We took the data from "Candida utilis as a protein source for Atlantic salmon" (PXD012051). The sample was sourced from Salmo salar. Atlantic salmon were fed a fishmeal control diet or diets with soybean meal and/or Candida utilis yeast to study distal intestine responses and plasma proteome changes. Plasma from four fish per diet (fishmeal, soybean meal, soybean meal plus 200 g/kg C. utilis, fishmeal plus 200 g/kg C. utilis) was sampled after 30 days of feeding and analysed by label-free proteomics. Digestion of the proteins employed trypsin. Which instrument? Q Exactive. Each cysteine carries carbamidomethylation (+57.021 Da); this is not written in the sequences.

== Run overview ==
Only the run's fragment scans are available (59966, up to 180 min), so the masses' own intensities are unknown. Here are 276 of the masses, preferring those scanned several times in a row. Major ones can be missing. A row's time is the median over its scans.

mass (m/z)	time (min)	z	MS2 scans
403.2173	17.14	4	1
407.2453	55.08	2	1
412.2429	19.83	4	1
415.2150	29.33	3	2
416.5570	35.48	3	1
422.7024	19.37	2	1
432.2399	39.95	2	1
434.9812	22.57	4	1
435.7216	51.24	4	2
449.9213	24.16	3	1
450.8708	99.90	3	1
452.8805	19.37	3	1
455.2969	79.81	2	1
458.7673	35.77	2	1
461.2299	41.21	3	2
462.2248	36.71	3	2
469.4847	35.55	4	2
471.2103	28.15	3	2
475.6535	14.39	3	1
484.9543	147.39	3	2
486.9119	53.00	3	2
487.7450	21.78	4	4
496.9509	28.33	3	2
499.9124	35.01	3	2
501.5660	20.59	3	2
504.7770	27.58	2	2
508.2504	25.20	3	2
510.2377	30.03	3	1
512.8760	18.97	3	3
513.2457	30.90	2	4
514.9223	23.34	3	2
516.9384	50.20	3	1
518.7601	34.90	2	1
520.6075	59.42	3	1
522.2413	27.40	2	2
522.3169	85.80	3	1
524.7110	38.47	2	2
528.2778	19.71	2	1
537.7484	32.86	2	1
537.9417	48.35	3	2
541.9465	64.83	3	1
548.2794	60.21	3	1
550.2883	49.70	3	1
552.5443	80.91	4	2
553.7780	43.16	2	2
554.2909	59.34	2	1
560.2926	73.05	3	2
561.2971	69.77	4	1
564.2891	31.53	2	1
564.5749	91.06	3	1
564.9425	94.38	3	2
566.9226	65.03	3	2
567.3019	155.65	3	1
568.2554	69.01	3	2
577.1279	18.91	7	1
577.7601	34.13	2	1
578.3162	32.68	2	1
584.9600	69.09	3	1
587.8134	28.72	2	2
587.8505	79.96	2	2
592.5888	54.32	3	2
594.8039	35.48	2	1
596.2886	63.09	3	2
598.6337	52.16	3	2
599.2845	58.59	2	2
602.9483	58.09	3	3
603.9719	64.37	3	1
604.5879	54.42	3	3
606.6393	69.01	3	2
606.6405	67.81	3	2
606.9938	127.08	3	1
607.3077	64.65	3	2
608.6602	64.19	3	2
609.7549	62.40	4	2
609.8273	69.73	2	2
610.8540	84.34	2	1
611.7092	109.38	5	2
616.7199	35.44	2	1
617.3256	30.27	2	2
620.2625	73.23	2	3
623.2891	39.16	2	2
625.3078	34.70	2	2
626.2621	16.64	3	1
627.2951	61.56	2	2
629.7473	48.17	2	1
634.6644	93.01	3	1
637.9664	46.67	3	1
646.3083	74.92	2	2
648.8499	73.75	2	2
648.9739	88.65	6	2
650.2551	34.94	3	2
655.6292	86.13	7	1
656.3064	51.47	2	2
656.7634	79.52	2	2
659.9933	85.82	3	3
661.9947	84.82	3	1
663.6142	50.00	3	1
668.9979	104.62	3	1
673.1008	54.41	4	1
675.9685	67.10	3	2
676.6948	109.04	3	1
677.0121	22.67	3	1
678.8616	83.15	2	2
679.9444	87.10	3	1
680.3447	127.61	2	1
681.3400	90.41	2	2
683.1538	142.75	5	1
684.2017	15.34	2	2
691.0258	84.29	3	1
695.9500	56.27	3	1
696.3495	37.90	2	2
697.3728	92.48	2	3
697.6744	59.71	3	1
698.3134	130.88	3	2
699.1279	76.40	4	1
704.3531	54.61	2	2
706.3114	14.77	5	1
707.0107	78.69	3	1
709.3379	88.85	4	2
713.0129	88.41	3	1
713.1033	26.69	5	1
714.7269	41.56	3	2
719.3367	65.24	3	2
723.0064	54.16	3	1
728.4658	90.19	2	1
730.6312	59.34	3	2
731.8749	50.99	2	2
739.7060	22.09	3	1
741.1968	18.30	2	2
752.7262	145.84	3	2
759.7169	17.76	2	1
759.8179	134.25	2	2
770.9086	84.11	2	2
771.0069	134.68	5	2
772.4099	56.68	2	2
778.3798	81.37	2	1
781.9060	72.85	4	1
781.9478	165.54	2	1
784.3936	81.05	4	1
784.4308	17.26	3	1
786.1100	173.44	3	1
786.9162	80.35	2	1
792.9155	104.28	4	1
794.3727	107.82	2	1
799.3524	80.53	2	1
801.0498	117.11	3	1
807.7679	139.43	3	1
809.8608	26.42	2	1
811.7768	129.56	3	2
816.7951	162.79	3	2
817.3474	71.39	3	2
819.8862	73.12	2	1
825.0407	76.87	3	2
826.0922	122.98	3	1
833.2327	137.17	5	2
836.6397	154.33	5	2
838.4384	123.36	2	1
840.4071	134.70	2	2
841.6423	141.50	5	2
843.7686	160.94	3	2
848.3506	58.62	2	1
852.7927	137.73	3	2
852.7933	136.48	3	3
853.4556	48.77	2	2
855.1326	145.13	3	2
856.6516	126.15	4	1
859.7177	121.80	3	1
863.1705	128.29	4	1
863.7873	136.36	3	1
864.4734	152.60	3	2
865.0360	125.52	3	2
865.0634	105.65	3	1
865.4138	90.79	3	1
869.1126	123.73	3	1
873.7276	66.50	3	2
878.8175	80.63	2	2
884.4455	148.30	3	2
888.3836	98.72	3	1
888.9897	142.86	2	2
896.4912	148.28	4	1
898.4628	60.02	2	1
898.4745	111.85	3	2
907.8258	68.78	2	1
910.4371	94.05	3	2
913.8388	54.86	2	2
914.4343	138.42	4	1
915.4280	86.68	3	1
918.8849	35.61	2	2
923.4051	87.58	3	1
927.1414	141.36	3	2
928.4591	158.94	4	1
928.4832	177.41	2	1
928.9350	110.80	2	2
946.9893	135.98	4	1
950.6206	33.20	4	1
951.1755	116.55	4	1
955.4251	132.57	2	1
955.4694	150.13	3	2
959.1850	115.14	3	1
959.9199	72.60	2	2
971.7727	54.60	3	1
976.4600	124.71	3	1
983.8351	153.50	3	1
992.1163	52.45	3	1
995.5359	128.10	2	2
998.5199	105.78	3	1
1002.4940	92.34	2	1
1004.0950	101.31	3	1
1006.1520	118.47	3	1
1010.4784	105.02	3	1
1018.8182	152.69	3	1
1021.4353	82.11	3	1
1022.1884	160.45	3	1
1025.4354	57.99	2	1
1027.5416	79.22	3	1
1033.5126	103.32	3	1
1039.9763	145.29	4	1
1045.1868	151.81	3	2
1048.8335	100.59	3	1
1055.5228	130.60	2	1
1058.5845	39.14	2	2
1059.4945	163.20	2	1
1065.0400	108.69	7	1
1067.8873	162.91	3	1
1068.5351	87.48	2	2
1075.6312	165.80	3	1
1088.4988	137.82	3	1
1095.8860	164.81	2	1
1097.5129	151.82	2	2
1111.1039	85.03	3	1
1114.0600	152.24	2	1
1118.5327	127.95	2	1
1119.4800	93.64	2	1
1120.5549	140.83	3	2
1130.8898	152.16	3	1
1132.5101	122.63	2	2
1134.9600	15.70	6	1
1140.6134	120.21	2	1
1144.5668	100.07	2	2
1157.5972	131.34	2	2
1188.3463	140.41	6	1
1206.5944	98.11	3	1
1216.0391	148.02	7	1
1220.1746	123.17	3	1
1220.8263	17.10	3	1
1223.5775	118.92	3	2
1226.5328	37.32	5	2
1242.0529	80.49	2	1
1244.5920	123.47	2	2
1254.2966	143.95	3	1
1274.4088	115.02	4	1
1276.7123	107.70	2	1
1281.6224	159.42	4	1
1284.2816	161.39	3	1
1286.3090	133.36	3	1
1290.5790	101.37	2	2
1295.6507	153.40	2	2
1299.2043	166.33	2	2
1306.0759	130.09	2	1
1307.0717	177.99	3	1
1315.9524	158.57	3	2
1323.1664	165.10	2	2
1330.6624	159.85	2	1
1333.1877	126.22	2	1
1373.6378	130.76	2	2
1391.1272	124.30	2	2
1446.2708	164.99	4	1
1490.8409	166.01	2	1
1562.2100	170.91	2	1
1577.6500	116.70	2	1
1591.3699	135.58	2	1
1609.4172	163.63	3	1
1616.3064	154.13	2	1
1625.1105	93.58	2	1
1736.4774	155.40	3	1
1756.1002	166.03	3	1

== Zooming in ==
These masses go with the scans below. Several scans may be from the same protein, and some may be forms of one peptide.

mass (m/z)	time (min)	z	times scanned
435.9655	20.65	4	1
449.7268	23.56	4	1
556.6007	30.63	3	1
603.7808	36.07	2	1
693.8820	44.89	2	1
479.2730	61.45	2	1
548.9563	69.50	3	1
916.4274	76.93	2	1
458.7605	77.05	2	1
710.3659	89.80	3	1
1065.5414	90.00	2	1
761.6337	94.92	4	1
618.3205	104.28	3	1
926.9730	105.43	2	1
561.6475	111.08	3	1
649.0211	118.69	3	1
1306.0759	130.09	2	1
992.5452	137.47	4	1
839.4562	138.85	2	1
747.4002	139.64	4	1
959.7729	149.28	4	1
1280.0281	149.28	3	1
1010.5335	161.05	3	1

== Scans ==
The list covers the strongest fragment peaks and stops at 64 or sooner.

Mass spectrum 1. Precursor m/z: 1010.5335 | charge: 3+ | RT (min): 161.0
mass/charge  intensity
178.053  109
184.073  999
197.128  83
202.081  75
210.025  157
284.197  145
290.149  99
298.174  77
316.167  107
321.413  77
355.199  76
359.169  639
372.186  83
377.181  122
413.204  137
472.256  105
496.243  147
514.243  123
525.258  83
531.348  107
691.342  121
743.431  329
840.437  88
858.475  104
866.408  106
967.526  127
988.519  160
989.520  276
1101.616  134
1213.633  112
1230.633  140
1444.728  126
Identified fragments: 531.348: y5, 743.431: y7 +PD, 988.519: y9 +MN, 1230.633: y11 +EI, 1213.633: y23^2, 290.149: b2 +[Carbamyl]-VF, 377.181: b3 +S, 691.342: b6 +LNS, 840.437: y8-NH3, 359.169: b3-H2O, 472.256: b4-H2O, 184.073: int NS-H2O, 197.128: int VP, 202.081: int NS, 298.174: int PVT, 372.186: int LNSG, 413.204: int PVTD
Sequence: [Carbamyl]-VFSLNSGLVPVTDTINVEIMNPDGITLK, probability 40%; alternatively anything else, probability 60%

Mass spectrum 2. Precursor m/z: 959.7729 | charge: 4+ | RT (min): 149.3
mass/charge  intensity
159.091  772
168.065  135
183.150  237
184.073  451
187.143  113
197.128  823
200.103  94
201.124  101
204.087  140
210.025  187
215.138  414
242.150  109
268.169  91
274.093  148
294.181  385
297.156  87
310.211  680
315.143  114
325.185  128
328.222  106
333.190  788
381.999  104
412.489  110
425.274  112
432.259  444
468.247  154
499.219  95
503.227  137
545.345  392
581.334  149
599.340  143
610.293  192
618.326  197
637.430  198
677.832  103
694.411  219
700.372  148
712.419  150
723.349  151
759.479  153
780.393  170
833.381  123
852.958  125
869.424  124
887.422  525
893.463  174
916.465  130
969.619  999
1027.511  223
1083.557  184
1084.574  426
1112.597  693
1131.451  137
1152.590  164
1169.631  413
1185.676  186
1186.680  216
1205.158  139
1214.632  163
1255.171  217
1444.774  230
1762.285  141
Identified fragments: 333.190: y2 +WK, 432.259: y3 +V, 545.345: y4 +I, 759.479: y6 +TL, 969.619: y8 +PL, 1185.676: y10 +SE, 1444.774: y12 +CV, 618.326: y16^3, 1112.597: y20^2, 1255.171: y23^2 +TAI, 215.138: b2 +IT, 328.222: b3 +L, 425.274: b4 +P, 599.340: b6 +SS, 712.419: b7 +I, 1214.632: b11, 197.128: b2-H2O, 310.211: b3-H2O, 581.334: b6-H2O, 694.411: b7-H2O, 187.143: a2, 201.124: int SI, 242.150: int QI, 315.143: int WQ, 637.430: int PLTLIV, 159.091: Imm-W, 1186.680: y10 iso1
Sequence: ITLPSSITSWQITAIGLSNTHGICVSEPLTLIVWK, probability 90%

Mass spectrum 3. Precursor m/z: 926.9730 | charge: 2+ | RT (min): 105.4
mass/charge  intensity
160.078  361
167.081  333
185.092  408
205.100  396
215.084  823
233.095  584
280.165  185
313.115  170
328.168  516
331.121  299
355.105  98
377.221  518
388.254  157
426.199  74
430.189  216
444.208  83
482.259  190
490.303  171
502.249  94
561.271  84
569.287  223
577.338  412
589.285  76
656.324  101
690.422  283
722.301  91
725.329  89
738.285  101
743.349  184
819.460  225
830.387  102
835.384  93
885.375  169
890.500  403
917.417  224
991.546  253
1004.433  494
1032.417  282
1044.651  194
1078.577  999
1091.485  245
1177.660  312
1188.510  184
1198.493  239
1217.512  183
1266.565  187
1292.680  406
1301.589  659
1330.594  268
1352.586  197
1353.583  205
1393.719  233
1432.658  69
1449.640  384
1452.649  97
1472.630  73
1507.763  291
Identified fragments: 377.221: y3 +MVK, 490.303: y4 +I, 577.338: y5 +S, 690.422: y6 +L, 819.460: y7 +E, 890.500: y8 +A, 991.546: y9 +T, 1078.577: y10 +S, 1177.660: y11 +V, 1292.680: y12 +D, 1393.719: y13 +T, 1507.763: y14 +N, 233.095: b2 +MT, 561.271: b5 +INT, 215.084: b2-H2O, 328.168: b3-H2O, 205.100: a2, 313.115: int NTD-H2O, 331.121: int NTD, 444.208: int INTD
Sequence: MTINTDVSTAELSIMVK, probability 99%

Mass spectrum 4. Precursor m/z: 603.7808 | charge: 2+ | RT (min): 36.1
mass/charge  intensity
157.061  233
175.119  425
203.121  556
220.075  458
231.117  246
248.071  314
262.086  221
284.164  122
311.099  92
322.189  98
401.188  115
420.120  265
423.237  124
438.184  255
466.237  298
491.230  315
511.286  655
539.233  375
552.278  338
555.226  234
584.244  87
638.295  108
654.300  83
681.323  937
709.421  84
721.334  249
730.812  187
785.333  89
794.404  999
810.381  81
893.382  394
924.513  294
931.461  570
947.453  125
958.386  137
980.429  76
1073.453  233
Identified fragments: 175.119: y1 +R, 322.189: y2 +F, 423.237: y3 +T, 552.278: y4 +E, 681.323: y5 +E, 794.404: y6 +I, 931.461: y7 +H, 466.237: y7^2
Sequence: M[Oxidation]QHIEETFR, probability 99%

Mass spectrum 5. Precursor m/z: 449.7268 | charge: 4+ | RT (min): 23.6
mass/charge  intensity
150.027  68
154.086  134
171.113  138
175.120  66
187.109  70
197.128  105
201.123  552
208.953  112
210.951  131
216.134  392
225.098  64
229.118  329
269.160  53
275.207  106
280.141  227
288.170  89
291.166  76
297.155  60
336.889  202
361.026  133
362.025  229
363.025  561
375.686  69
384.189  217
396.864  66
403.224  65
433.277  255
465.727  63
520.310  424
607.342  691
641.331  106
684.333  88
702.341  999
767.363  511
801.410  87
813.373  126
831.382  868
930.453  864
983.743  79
Identified fragments: 275.207: y2 +KK, 433.277: y4 +AS, 520.310: y5 +S, 607.342: y6 +S, 384.189: y7^2 +C, 229.118: b2 +VE, 930.453: b8, 465.727: b8^2, 201.123: a2, 216.134: int SK
Sequence: VELRETSDVCSSASKK, probability 90%

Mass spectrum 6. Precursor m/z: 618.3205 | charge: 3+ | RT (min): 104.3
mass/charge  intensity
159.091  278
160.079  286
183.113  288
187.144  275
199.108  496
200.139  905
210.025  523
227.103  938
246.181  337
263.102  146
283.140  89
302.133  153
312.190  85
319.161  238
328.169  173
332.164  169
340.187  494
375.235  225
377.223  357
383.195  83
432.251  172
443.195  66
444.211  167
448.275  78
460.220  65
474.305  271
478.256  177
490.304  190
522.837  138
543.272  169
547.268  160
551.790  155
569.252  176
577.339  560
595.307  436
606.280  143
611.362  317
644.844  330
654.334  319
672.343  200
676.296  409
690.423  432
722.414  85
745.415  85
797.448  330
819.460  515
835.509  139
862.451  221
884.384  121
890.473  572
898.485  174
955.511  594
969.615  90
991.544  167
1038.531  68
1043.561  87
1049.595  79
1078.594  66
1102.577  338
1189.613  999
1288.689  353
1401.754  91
Same neutral mass as scan 3, in a different charge state. Recurring here: that scan's y3, y4, y5, y6, y7, y9 and y10.
Identified fragments: 246.181: y2 +VK, 377.223: y3 +M, 490.304: y4 +I, 577.339: y5 +S, 690.423: y6 +L, 819.460: y7 +E, 991.544: y9 +TA, 1078.594: y10 +S, 460.220: b4, 676.296: b6 +TD, 328.169: b3-H2O, 443.195: b4-NH3
Sequence: MTINTDVSTAELSIMVK, probability 99%

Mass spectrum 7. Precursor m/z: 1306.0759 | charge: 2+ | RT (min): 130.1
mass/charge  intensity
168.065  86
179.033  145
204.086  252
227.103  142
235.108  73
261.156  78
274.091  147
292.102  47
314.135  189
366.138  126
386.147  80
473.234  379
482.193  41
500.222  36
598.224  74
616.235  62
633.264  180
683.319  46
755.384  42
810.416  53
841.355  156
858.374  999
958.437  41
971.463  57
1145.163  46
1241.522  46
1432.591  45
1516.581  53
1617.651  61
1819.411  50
Identified fragments: 261.156: y2 +NK, 473.234: y4 +PD, 633.264: y5 +C, 858.374: y7 +PQ, 971.463: y8 +L, 235.108: b2 +SF, 616.235: y5-NH3, 841.355: y7-NH3, 227.103: int PE, 314.135: int PES, 386.147: int PQC, 598.224: int PQCPD
Sequence: SFFPESWLWDEESLPQCPDNK, probability 90%

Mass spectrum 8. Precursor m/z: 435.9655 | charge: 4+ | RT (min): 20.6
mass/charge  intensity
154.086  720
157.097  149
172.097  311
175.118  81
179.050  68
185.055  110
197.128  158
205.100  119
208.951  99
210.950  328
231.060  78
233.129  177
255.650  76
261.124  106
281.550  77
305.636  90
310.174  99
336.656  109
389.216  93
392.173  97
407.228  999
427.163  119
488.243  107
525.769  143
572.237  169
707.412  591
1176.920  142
Identified fragments: 310.174: y2 +YK, 407.228: y3 +P, 707.412: y6 +TAK, 231.060: b2 +DD, 572.237: b5 +RQG, 389.216: y3-H2O, 525.769: y9-NH3^2, 392.173: b7-H2O^2, 233.129: int PY-CO, 261.124: int PY
Sequence: DDRQGTQTMTAKPYK via the M+1 peak, probability 90%

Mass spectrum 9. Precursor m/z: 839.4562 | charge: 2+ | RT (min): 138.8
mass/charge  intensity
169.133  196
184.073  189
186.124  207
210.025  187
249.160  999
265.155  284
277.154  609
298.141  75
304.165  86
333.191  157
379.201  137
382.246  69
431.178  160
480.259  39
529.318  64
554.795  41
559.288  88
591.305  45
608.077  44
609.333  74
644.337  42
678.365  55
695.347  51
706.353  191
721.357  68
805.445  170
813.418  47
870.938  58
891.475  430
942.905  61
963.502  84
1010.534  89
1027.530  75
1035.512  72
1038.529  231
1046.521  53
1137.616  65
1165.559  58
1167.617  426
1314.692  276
Identified fragments: 265.155: y2 +VF, 277.154: b2 +YL, 609.333: b5 +FGK, 805.445: b7 +PV, 1167.617: b11, 1314.692: b12 +F, 249.160: a2, 186.124: int GK, 304.165: int GFV, 333.191: int FGK, 382.246: int GKPV, 559.288: int PVTGFG
Sequence: YLFGKPVTGFGFVVF, probability 80%; alternatively anything else, probability 20%

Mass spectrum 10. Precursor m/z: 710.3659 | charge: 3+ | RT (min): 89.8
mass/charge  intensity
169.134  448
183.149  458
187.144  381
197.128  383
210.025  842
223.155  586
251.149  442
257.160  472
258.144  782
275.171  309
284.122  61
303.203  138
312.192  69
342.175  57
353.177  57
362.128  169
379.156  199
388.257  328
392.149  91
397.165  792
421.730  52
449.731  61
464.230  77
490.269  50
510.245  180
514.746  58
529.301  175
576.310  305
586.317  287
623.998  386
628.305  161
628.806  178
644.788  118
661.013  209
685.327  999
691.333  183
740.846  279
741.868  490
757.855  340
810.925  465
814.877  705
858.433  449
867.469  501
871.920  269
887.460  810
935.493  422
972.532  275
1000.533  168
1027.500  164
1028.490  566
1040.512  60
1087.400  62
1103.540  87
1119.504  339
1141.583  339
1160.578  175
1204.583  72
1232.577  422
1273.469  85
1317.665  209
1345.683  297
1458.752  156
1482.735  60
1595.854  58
Identified fragments: 275.171: y2 +QK, 388.257: y3 +L, 935.493: y15^2, 623.998: y15^3, 397.165: b3 +MQH, 510.245: b4 +I, 757.855: b12^2, 814.877: b13^2 +N, 257.160: y2-H2O, 258.144: y2-NH3, 379.156: b3-H2O, 342.175: int INN
Sequence: MQHIEETFRDINNLLQK, probability 90%

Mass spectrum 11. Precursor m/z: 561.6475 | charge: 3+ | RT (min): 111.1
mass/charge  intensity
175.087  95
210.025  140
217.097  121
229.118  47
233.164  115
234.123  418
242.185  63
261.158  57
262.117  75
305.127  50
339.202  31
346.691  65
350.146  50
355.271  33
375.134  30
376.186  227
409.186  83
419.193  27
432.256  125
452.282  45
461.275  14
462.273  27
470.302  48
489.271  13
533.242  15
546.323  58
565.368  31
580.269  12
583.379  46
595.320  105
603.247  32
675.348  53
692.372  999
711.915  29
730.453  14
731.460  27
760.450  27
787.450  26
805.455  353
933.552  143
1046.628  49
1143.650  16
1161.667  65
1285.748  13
Identified fragments: 432.256: y4, 595.320: y5 +Y, 692.372: y6 +P, 346.691: y6^2, 805.455: y7 +L, 933.552: y8 +K, 1046.628: y9 +L, 1161.667: y10 +D, 262.117: b2 +NF, 409.186: b3 +F, 675.348: y6-NH3, 787.450: y7-H2O, 1143.650: y10-H2O, 234.123: a2, 229.118: int LD, 233.164: int FL-CO, 242.185: int LK, 261.158: int FL, 355.271: int LKL, 376.186: int FLD, 419.193: int PYSA, 489.271: int FLDL
Sequence: NFFLDLKLPYSAVR, probability 99%

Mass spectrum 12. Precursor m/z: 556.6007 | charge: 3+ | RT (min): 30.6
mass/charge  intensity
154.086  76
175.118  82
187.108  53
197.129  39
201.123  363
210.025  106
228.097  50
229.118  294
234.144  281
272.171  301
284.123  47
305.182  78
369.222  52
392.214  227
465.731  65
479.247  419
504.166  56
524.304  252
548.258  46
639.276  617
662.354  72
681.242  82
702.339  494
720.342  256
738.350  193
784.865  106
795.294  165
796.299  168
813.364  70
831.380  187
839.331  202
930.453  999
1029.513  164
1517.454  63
Relative to scan 5, this peptide measures about 128.10 Da lighter. Recurring here: that scan's b2, b8 and b8^2. Shifted by that mass: scan 5's y4 to 305.182 (y3 here), y5 to 392.214 (y4 here), y6 to 479.247 (y5 here).
Identified fragments: 234.144: y2 +SK, 305.182: y3 +A, 392.214: y4 +S, 479.247: y5 +S, 639.276: y6 +C, 738.350: y7 +V, 720.342: y13^2, 784.865: y14^2 +E, 229.118: b2 +VE, 930.453: b8, 465.731: b8^2, 1029.513: b9 +V, 201.123: a2
Sequence: VELRETSDVCSSASK, probability 99%

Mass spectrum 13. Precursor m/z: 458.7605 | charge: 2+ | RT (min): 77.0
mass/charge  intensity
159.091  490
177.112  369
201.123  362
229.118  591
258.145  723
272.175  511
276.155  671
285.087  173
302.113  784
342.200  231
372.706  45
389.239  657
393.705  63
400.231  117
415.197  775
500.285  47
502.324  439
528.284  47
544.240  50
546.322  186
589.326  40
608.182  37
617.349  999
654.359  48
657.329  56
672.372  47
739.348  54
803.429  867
Identified fragments: 276.155: y2 +EK, 389.239: y3 +I, 502.324: y4 +I, 617.349: y5 +D, 803.429: y6 +W, 415.197: b3 +IWD, 528.284: b4 +I, 258.145: y2-H2O, 393.705: y6-NH3^2, 272.175: a2, 500.285: a4, 201.123: int DI-CO, 229.118: int DI, 302.113: int WD, 342.200: int DII, 159.091: Imm-W
Sequence: IWDIIEK, probability 99%

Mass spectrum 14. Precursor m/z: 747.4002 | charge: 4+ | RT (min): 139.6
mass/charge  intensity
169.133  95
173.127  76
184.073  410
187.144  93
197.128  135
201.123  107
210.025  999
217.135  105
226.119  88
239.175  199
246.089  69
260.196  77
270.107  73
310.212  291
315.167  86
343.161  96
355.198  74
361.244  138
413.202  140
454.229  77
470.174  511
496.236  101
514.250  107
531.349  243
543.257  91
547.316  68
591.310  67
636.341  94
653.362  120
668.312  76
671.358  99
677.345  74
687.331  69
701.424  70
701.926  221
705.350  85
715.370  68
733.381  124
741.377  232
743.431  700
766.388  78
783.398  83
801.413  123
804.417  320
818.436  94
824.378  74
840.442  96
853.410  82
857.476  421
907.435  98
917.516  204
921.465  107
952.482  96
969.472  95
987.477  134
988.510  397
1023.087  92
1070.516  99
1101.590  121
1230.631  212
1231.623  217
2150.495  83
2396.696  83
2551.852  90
Identified fragments: 260.196: y2 +LK, 361.244: y3 +T, 531.349: y5 +GI, 743.431: y7 +PD, 857.476: y8 +N, 988.510: y9 +M, 1101.590: y10 +I, 1230.631: y11 +E, 705.350: b7, 818.436: b8 +L, 917.516: b9 +V, 840.442: y8-NH3, 801.413: b8-NH3, 270.107: int PDG, 310.212: int LVP, 315.167: int SLN, 343.161: int NVE, 413.202: int PVTD, 514.250: int PVTDT
Sequence: VFSLNSGLVPVTDTINVEIMNPDGITLK, probability 90%

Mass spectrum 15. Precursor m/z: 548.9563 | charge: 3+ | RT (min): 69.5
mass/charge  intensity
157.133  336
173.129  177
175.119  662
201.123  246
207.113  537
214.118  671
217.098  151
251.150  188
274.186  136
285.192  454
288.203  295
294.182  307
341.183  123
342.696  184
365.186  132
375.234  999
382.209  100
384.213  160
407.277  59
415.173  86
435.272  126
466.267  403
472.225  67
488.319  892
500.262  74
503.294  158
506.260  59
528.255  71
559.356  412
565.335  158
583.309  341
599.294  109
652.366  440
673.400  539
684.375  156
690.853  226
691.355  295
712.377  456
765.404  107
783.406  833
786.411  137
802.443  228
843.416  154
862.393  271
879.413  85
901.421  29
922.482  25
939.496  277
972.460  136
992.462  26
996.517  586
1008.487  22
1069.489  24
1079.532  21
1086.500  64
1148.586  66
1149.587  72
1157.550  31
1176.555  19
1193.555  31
Identified fragments: 175.119: y1 +R, 274.186: y2 +V, 375.234: y3 +T, 488.319: y4 +I, 559.356: y5 +A, 673.400: y6 +N, 802.443: y7 +E, 435.272: b4, 712.377: b6 +NY, 843.416: b7 +M, 972.460: b8 +E, 1086.500: b9 +N, 1157.550: b10 +A, 1193.555: y10-NH3, 157.133: a2, 407.277: a4, 415.173: int HNY, 528.255: int LHNY
Sequence: AILHNYMENAITVR, probability 99%

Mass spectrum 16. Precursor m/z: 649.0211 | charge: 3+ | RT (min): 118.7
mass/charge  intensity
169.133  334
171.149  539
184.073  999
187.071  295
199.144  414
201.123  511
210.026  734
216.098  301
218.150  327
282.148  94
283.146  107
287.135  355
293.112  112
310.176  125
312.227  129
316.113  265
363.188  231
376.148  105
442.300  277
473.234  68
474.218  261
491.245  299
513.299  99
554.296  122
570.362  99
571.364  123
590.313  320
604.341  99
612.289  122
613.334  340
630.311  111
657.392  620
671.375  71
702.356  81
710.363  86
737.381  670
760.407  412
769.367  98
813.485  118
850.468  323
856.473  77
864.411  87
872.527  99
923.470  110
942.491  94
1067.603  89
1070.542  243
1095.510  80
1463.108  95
Identified fragments: 363.188: y3 +TDK, 491.245: y4 +Q, 590.313: y5 +V, 737.381: y6 +F, 850.468: y7 +I, 1070.542: y9 +GY, 199.144: b2 +VV, 312.227: b3 +L, 473.234: y4-H2O, 474.218: y4-NH3, 171.149: a2, 287.135: int QTG
Sequence: VVLVSFQTGYIFVQTDK via the M+1 peak, probability 99%

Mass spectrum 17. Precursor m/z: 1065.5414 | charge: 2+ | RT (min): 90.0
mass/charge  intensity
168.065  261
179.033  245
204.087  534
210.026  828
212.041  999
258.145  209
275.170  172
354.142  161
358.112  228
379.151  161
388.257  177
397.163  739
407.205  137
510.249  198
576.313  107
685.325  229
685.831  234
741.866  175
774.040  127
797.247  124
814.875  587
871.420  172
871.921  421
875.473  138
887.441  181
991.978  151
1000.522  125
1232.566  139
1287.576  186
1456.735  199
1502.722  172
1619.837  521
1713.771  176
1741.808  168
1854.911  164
Identified fragments: 275.170: y2 +QK, 388.257: y3 +L, 1619.837: y13, 397.163: b3 +MQH, 510.249: b4 +I, 1287.576: b10, 814.875: b13^2 +INN, 1741.808: b14 +L, 871.420: b14^2, 1854.911: b15 +L, 991.978: b16^2 +Q, 258.145: y2-NH3, 379.151: b3-H2O, 871.921: b14^2 iso1
Sequence: MQHIEETFRDINNLLQK via the M+1 peak, probability 90%

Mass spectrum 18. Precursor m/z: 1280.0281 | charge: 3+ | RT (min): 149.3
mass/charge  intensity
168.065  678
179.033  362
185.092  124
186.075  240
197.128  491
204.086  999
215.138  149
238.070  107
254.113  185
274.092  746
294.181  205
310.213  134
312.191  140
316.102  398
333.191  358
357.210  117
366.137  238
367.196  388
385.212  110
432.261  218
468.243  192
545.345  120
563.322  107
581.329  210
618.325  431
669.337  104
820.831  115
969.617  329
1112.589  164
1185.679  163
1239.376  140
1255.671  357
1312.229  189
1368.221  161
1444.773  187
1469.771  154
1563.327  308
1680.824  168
Identified fragments: 333.191: y2 +WK, 432.261: y3 +V, 545.345: y4 +I, 969.617: y8, 1185.679: y10 +SE, 1444.773: y12 +CV, 1255.671: y23^2, 1312.229: y24^2 +I, 1563.327: y28^2, 215.138: b2 +IT, 197.128: b2-H2O, 310.213: b3-H2O, 581.329: b6-H2O, 294.181: int TLP-H2O, 312.191: int TLP, 385.212: int LPSS
Sequence: ITLPSSITSWQITAIGLSN[Deamidated]THGICVSEPLTLIVWK via the M+1 peak, probability 50%; alternatively ITLPSSITSWQITAIGLSNTHGICVSEPLTLIVWK via the M+2 peak, probability 35%; alternatively anything else, probability 15%

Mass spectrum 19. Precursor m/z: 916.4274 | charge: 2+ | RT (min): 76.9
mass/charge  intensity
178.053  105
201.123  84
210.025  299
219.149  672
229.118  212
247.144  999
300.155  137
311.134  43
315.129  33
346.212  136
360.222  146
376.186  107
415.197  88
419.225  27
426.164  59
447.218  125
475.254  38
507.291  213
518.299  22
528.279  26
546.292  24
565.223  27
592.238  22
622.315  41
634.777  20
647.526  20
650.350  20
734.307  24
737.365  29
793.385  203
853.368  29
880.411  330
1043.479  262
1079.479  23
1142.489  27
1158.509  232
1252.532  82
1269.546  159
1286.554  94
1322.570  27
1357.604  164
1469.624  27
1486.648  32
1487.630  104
Identified fragments: 360.222: y3 +NVK, 507.291: y4 +F, 622.315: y5 +D, 793.385: y7 +GN, 880.411: y8 +S, 1043.479: y9 +Y, 1158.509: y10 +D, 1286.554: y11 +Q, 1357.604: y12 +A, 1486.648: y13 +E, 247.144: b2 +VF, 346.212: b3 +V, 475.254: b4 +E, 546.292: b5 +A, 1269.546: y11-NH3, 634.777: y11-H2O^2, 1469.624: y13-NH3, 528.279: b5-H2O, 1079.479: b10-NH3, 219.149: a2, 518.299: a5, 201.123: int VE-CO, 229.118: int VE, 300.155: int VEA, 315.129: int AQD, 376.186: int FVE
Sequence: VFVEAQDYSGNDFNVK, probability 99%

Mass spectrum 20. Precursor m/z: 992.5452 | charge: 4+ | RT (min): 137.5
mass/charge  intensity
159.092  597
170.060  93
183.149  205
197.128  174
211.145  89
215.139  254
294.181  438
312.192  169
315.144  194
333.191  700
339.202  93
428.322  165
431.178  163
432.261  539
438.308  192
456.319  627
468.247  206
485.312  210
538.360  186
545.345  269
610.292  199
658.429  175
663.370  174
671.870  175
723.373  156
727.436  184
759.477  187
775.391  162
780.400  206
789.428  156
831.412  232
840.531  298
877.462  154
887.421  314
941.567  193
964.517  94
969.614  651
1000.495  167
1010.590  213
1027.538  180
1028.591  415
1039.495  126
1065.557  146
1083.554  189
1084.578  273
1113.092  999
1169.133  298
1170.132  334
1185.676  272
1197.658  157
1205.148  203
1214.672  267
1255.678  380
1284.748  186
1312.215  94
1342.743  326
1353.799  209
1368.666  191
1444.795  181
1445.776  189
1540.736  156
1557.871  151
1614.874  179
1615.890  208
Identified fragments: 333.191: y2 +WK, 432.261: y3 +V, 545.345: y4 +I, 658.429: y5 +L, 759.477: y6 +T, 969.614: y8 +PL, 485.312: y8^2, 1185.676: y10 +SE, 1284.748: y11 +V, 1444.795: y12 +C, 1557.871: y13 +I, 1614.874: y14 +G, 1084.578: y19^2, 723.373: y19^3, 1113.092: y20^2 +G, 1205.148: y22^2 +AI, 1255.678: y23^2 +T, 1312.215: y24^2 +I, 456.319: b4, 727.436: b7 +PSS, 840.531: b8 +I, 941.567: b9 +T, 1028.591: b10 +S, 1214.672: b11 +W, 1342.743: b12 +Q, 671.870: b12^2, 438.308: b4-H2O, 312.192: b6-NH3^2, 1010.590: b10-H2O, 1197.658: b11-NH3, 663.370: b12-NH3^2, 428.322: a4, 183.149: int LP-CO, 197.128: int IT-H2O, 211.145: int LP, 215.139: int IT, 315.144: int WQ, 538.360: int PLTLI, 159.092: Imm-W, 1615.890: y14 iso1
Sequence: KITLPSSITSWQITAIGLSN[Deamidated]THGICVSEPLTLIVWK via the M+2 peak, probability 90%

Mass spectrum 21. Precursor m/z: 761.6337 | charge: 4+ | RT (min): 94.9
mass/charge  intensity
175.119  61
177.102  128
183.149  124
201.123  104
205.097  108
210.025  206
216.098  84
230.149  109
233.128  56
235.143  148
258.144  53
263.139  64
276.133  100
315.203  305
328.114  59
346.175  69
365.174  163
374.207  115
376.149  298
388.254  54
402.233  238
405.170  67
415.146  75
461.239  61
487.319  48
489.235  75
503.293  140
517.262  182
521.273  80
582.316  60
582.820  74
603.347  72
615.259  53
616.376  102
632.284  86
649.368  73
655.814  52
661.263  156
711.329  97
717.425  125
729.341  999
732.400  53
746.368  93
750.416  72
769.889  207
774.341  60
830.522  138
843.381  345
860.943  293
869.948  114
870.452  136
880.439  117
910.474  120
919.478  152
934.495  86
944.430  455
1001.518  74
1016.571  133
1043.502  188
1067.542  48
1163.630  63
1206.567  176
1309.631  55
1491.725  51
Identified fragments: 315.203: y3 +PAK, 402.233: y4 +S, 517.262: y5 +D, 632.284: y6 +D, 729.341: y7 +P, 365.174: y7^2, 843.381: y8 +N, 944.430: y9 +T, 1043.502: y10 +V, 1206.567: y11 +Y, 230.149: b2 +KT, 603.347: b5 +PLY, 750.416: b6 +F, 1163.630: b10, 582.316: b10^2, 769.889: b13^2 +PYD, 869.948: b15^2 +IS, 919.478: b16^2 +V, 201.123: y2-NH3, 615.259: y6-NH3, 711.329: y7-H2O, 732.400: b6-H2O, 860.943: b15-H2O^2, 910.474: b16-H2O^2, 216.098: int TN, 235.143: int VY-CO, 263.139: int VY, 328.114: int PDD, 374.207: int PLY, 376.149: int PYD, 415.146: int PDDS, 489.235: int PYDI, 521.273: int PLYF, 649.368: int PLYFK, 661.263: int PGMPYD, 582.820: b10^2 iso1, 870.452: b15^2 iso1
Sequence: KTPLYFKPGMPYDISVYVTNPDDSPAK, probability 99%
Probably mixed in: LPVTVNEGNVNQGELTLSLQR, charge 3, m/z 761.08; its peaks: 175.119: y1, 503.293: y4, 616.376: y5, 717.425: y6, 1016.571: y9

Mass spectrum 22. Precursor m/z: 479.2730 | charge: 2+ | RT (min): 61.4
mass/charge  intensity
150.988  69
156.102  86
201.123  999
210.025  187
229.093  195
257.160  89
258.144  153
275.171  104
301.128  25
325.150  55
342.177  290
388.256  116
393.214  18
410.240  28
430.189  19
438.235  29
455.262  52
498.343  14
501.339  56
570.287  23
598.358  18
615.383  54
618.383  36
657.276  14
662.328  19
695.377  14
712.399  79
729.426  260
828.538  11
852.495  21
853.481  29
Identified fragments: 275.171: y2 +QK, 388.256: y3 +L, 501.339: y4 +L, 615.383: y5 +N, 729.426: y6 +N, 570.287: b5, 257.160: y2-H2O, 258.144: y2-NH3, 598.358: y5-NH3, 712.399: y6-NH3, 325.150: b3-H2O, 201.123: a2, 229.093: int NN, 342.177: int INN, 455.262: int INNL
Sequence: DINNLLQK, probability 99%

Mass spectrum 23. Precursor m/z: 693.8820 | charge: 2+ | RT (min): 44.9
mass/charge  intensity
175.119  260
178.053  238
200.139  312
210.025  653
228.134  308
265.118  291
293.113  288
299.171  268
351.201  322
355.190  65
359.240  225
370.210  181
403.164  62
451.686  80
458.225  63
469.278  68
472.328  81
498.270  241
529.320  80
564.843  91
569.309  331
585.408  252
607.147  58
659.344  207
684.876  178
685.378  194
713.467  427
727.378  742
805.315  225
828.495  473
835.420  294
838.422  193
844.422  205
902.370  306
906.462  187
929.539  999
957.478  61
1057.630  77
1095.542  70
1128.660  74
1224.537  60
Identified fragments: 175.119: y1 +R, 359.240: y3 +LA, 472.328: y4 +I, 585.408: y5 +L, 713.467: y6 +Q, 828.495: y7 +D, 929.539: y8 +T, 1057.630: y9 +K, 529.320: y9^2, 1128.660: y10 +A, 564.843: y10^2, 458.225: b4, 684.876: parent-H2O^2, 685.378: parent-NH3^2
Sequence: EEAKTDQLILAR, probability 99%

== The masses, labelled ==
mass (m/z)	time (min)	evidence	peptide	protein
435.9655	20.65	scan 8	DDRQGTQTMTAKPYK via the M+1 peak	Complement C3 isoform X1 (A0A1S3L7F1)
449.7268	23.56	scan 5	VELRETSDVCSSASKK	Complement C3 isoform X1 (A0A1S3L7F1)
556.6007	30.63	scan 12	VELRETSDVCSSASK	Complement C3 isoform X1 (A0A1S3L7F1)
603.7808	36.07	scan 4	M[Oxidation]QHIEETFR	Complement C3 isoform X1 (A0A1S3L7F1)
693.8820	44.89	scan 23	EEAKTDQLILAR	Complement C3 isoform X1 (A0A1S3L7F1)
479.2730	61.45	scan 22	DINNLLQK	Complement C3 isoform X1 (A0A1S3L7F1)
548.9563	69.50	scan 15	AILHNYMENAITVR	Complement C3 isoform X1 (A0A1S3L7F1)
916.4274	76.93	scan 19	VFVEAQDYSGNDFNVK	Complement C3 isoform X1 (A0A1S3L7F1)
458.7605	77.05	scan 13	IWDIIEK	Complement C3 isoform X1 (A0A1S3L7F1)
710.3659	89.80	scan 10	MQHIEETFRDINNLLQK	Complement C3 isoform X1 (A0A1S3L7F1)
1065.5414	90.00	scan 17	MQHIEETFRDINNLLQK via the M+1 peak	Complement C3 isoform X1 (A0A1S3L7F1)
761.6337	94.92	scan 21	KTPLYFKPGMPYDISVYVTNPDDSPAK	Complement C3 isoform X1 (A0A1S3L7F1)
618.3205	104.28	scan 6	MTINTDVSTAELSIMVK	Complement C3 isoform X1 (A0A1S3L7F1)
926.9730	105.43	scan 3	MTINTDVSTAELSIMVK	Complement C3 isoform X1 (A0A1S3L7F1)
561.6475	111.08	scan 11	NFFLDLKLPYSAVR	Complement C3 isoform X1 (A0A1S3L7F1)
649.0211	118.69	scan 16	VVLVSFQTGYIFVQTDK via the M+1 peak	Complement C3 isoform X1 (A0A1S3L7F1)
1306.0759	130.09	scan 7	SFFPESWLWDEESLPQCPDNK	Complement C3 isoform X1 (A0A1S3L7F1)
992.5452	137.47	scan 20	KITLPSSITSWQITAIGLSN[Deamidated]THGICVSEPLTLIVWK via the M+2 peak	Complement C3 isoform X1 (A0A1S3L7F1)
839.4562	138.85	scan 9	YLFGKPVTGFGFVVF (uncertain)	Complement C3 isoform X1 (A0A1S3L7F1), if the peptide is right
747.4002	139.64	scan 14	VFSLNSGLVPVTDTINVEIMNPDGITLK	Complement C3 isoform X1 (A0A1S3L7F1)
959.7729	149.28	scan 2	ITLPSSITSWQITAIGLSNTHGICVSEPLTLIVWK	Complement C3 isoform X1 (A0A1S3L7F1)
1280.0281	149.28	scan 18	ITLPSSITSWQITAIGLSN[Deamidated]THGICVSEPLTLIVWK via the M+1 peak (uncertain)	Complement C3 isoform X1 (A0A1S3L7F1)
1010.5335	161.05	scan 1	[Carbamyl]-VFSLNSGLVPVTDTINVEIMNPDGITLK (only a guess)	Complement C3 isoform X1 (A0A1S3L7F1), if the peptide is right

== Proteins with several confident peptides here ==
- Scans 2, 3, 4, 5, 6, 7, 8, 10, 11, 12, 13, 14, 15, 16, 17, 18, 19, 20, 21, 22 and 23: 18 peptides of Complement C3 isoform X1 (LOC106564830, A0A1S3L7F1). These scans cover residues 42-57, 122-138, 151-178, 303-319, 356-382, 407-423, 431-445, 609-615, 728-739, 757-777, 785-834 and 842-871 of its 1652 residues. Scans 1 and 9 may belong here too.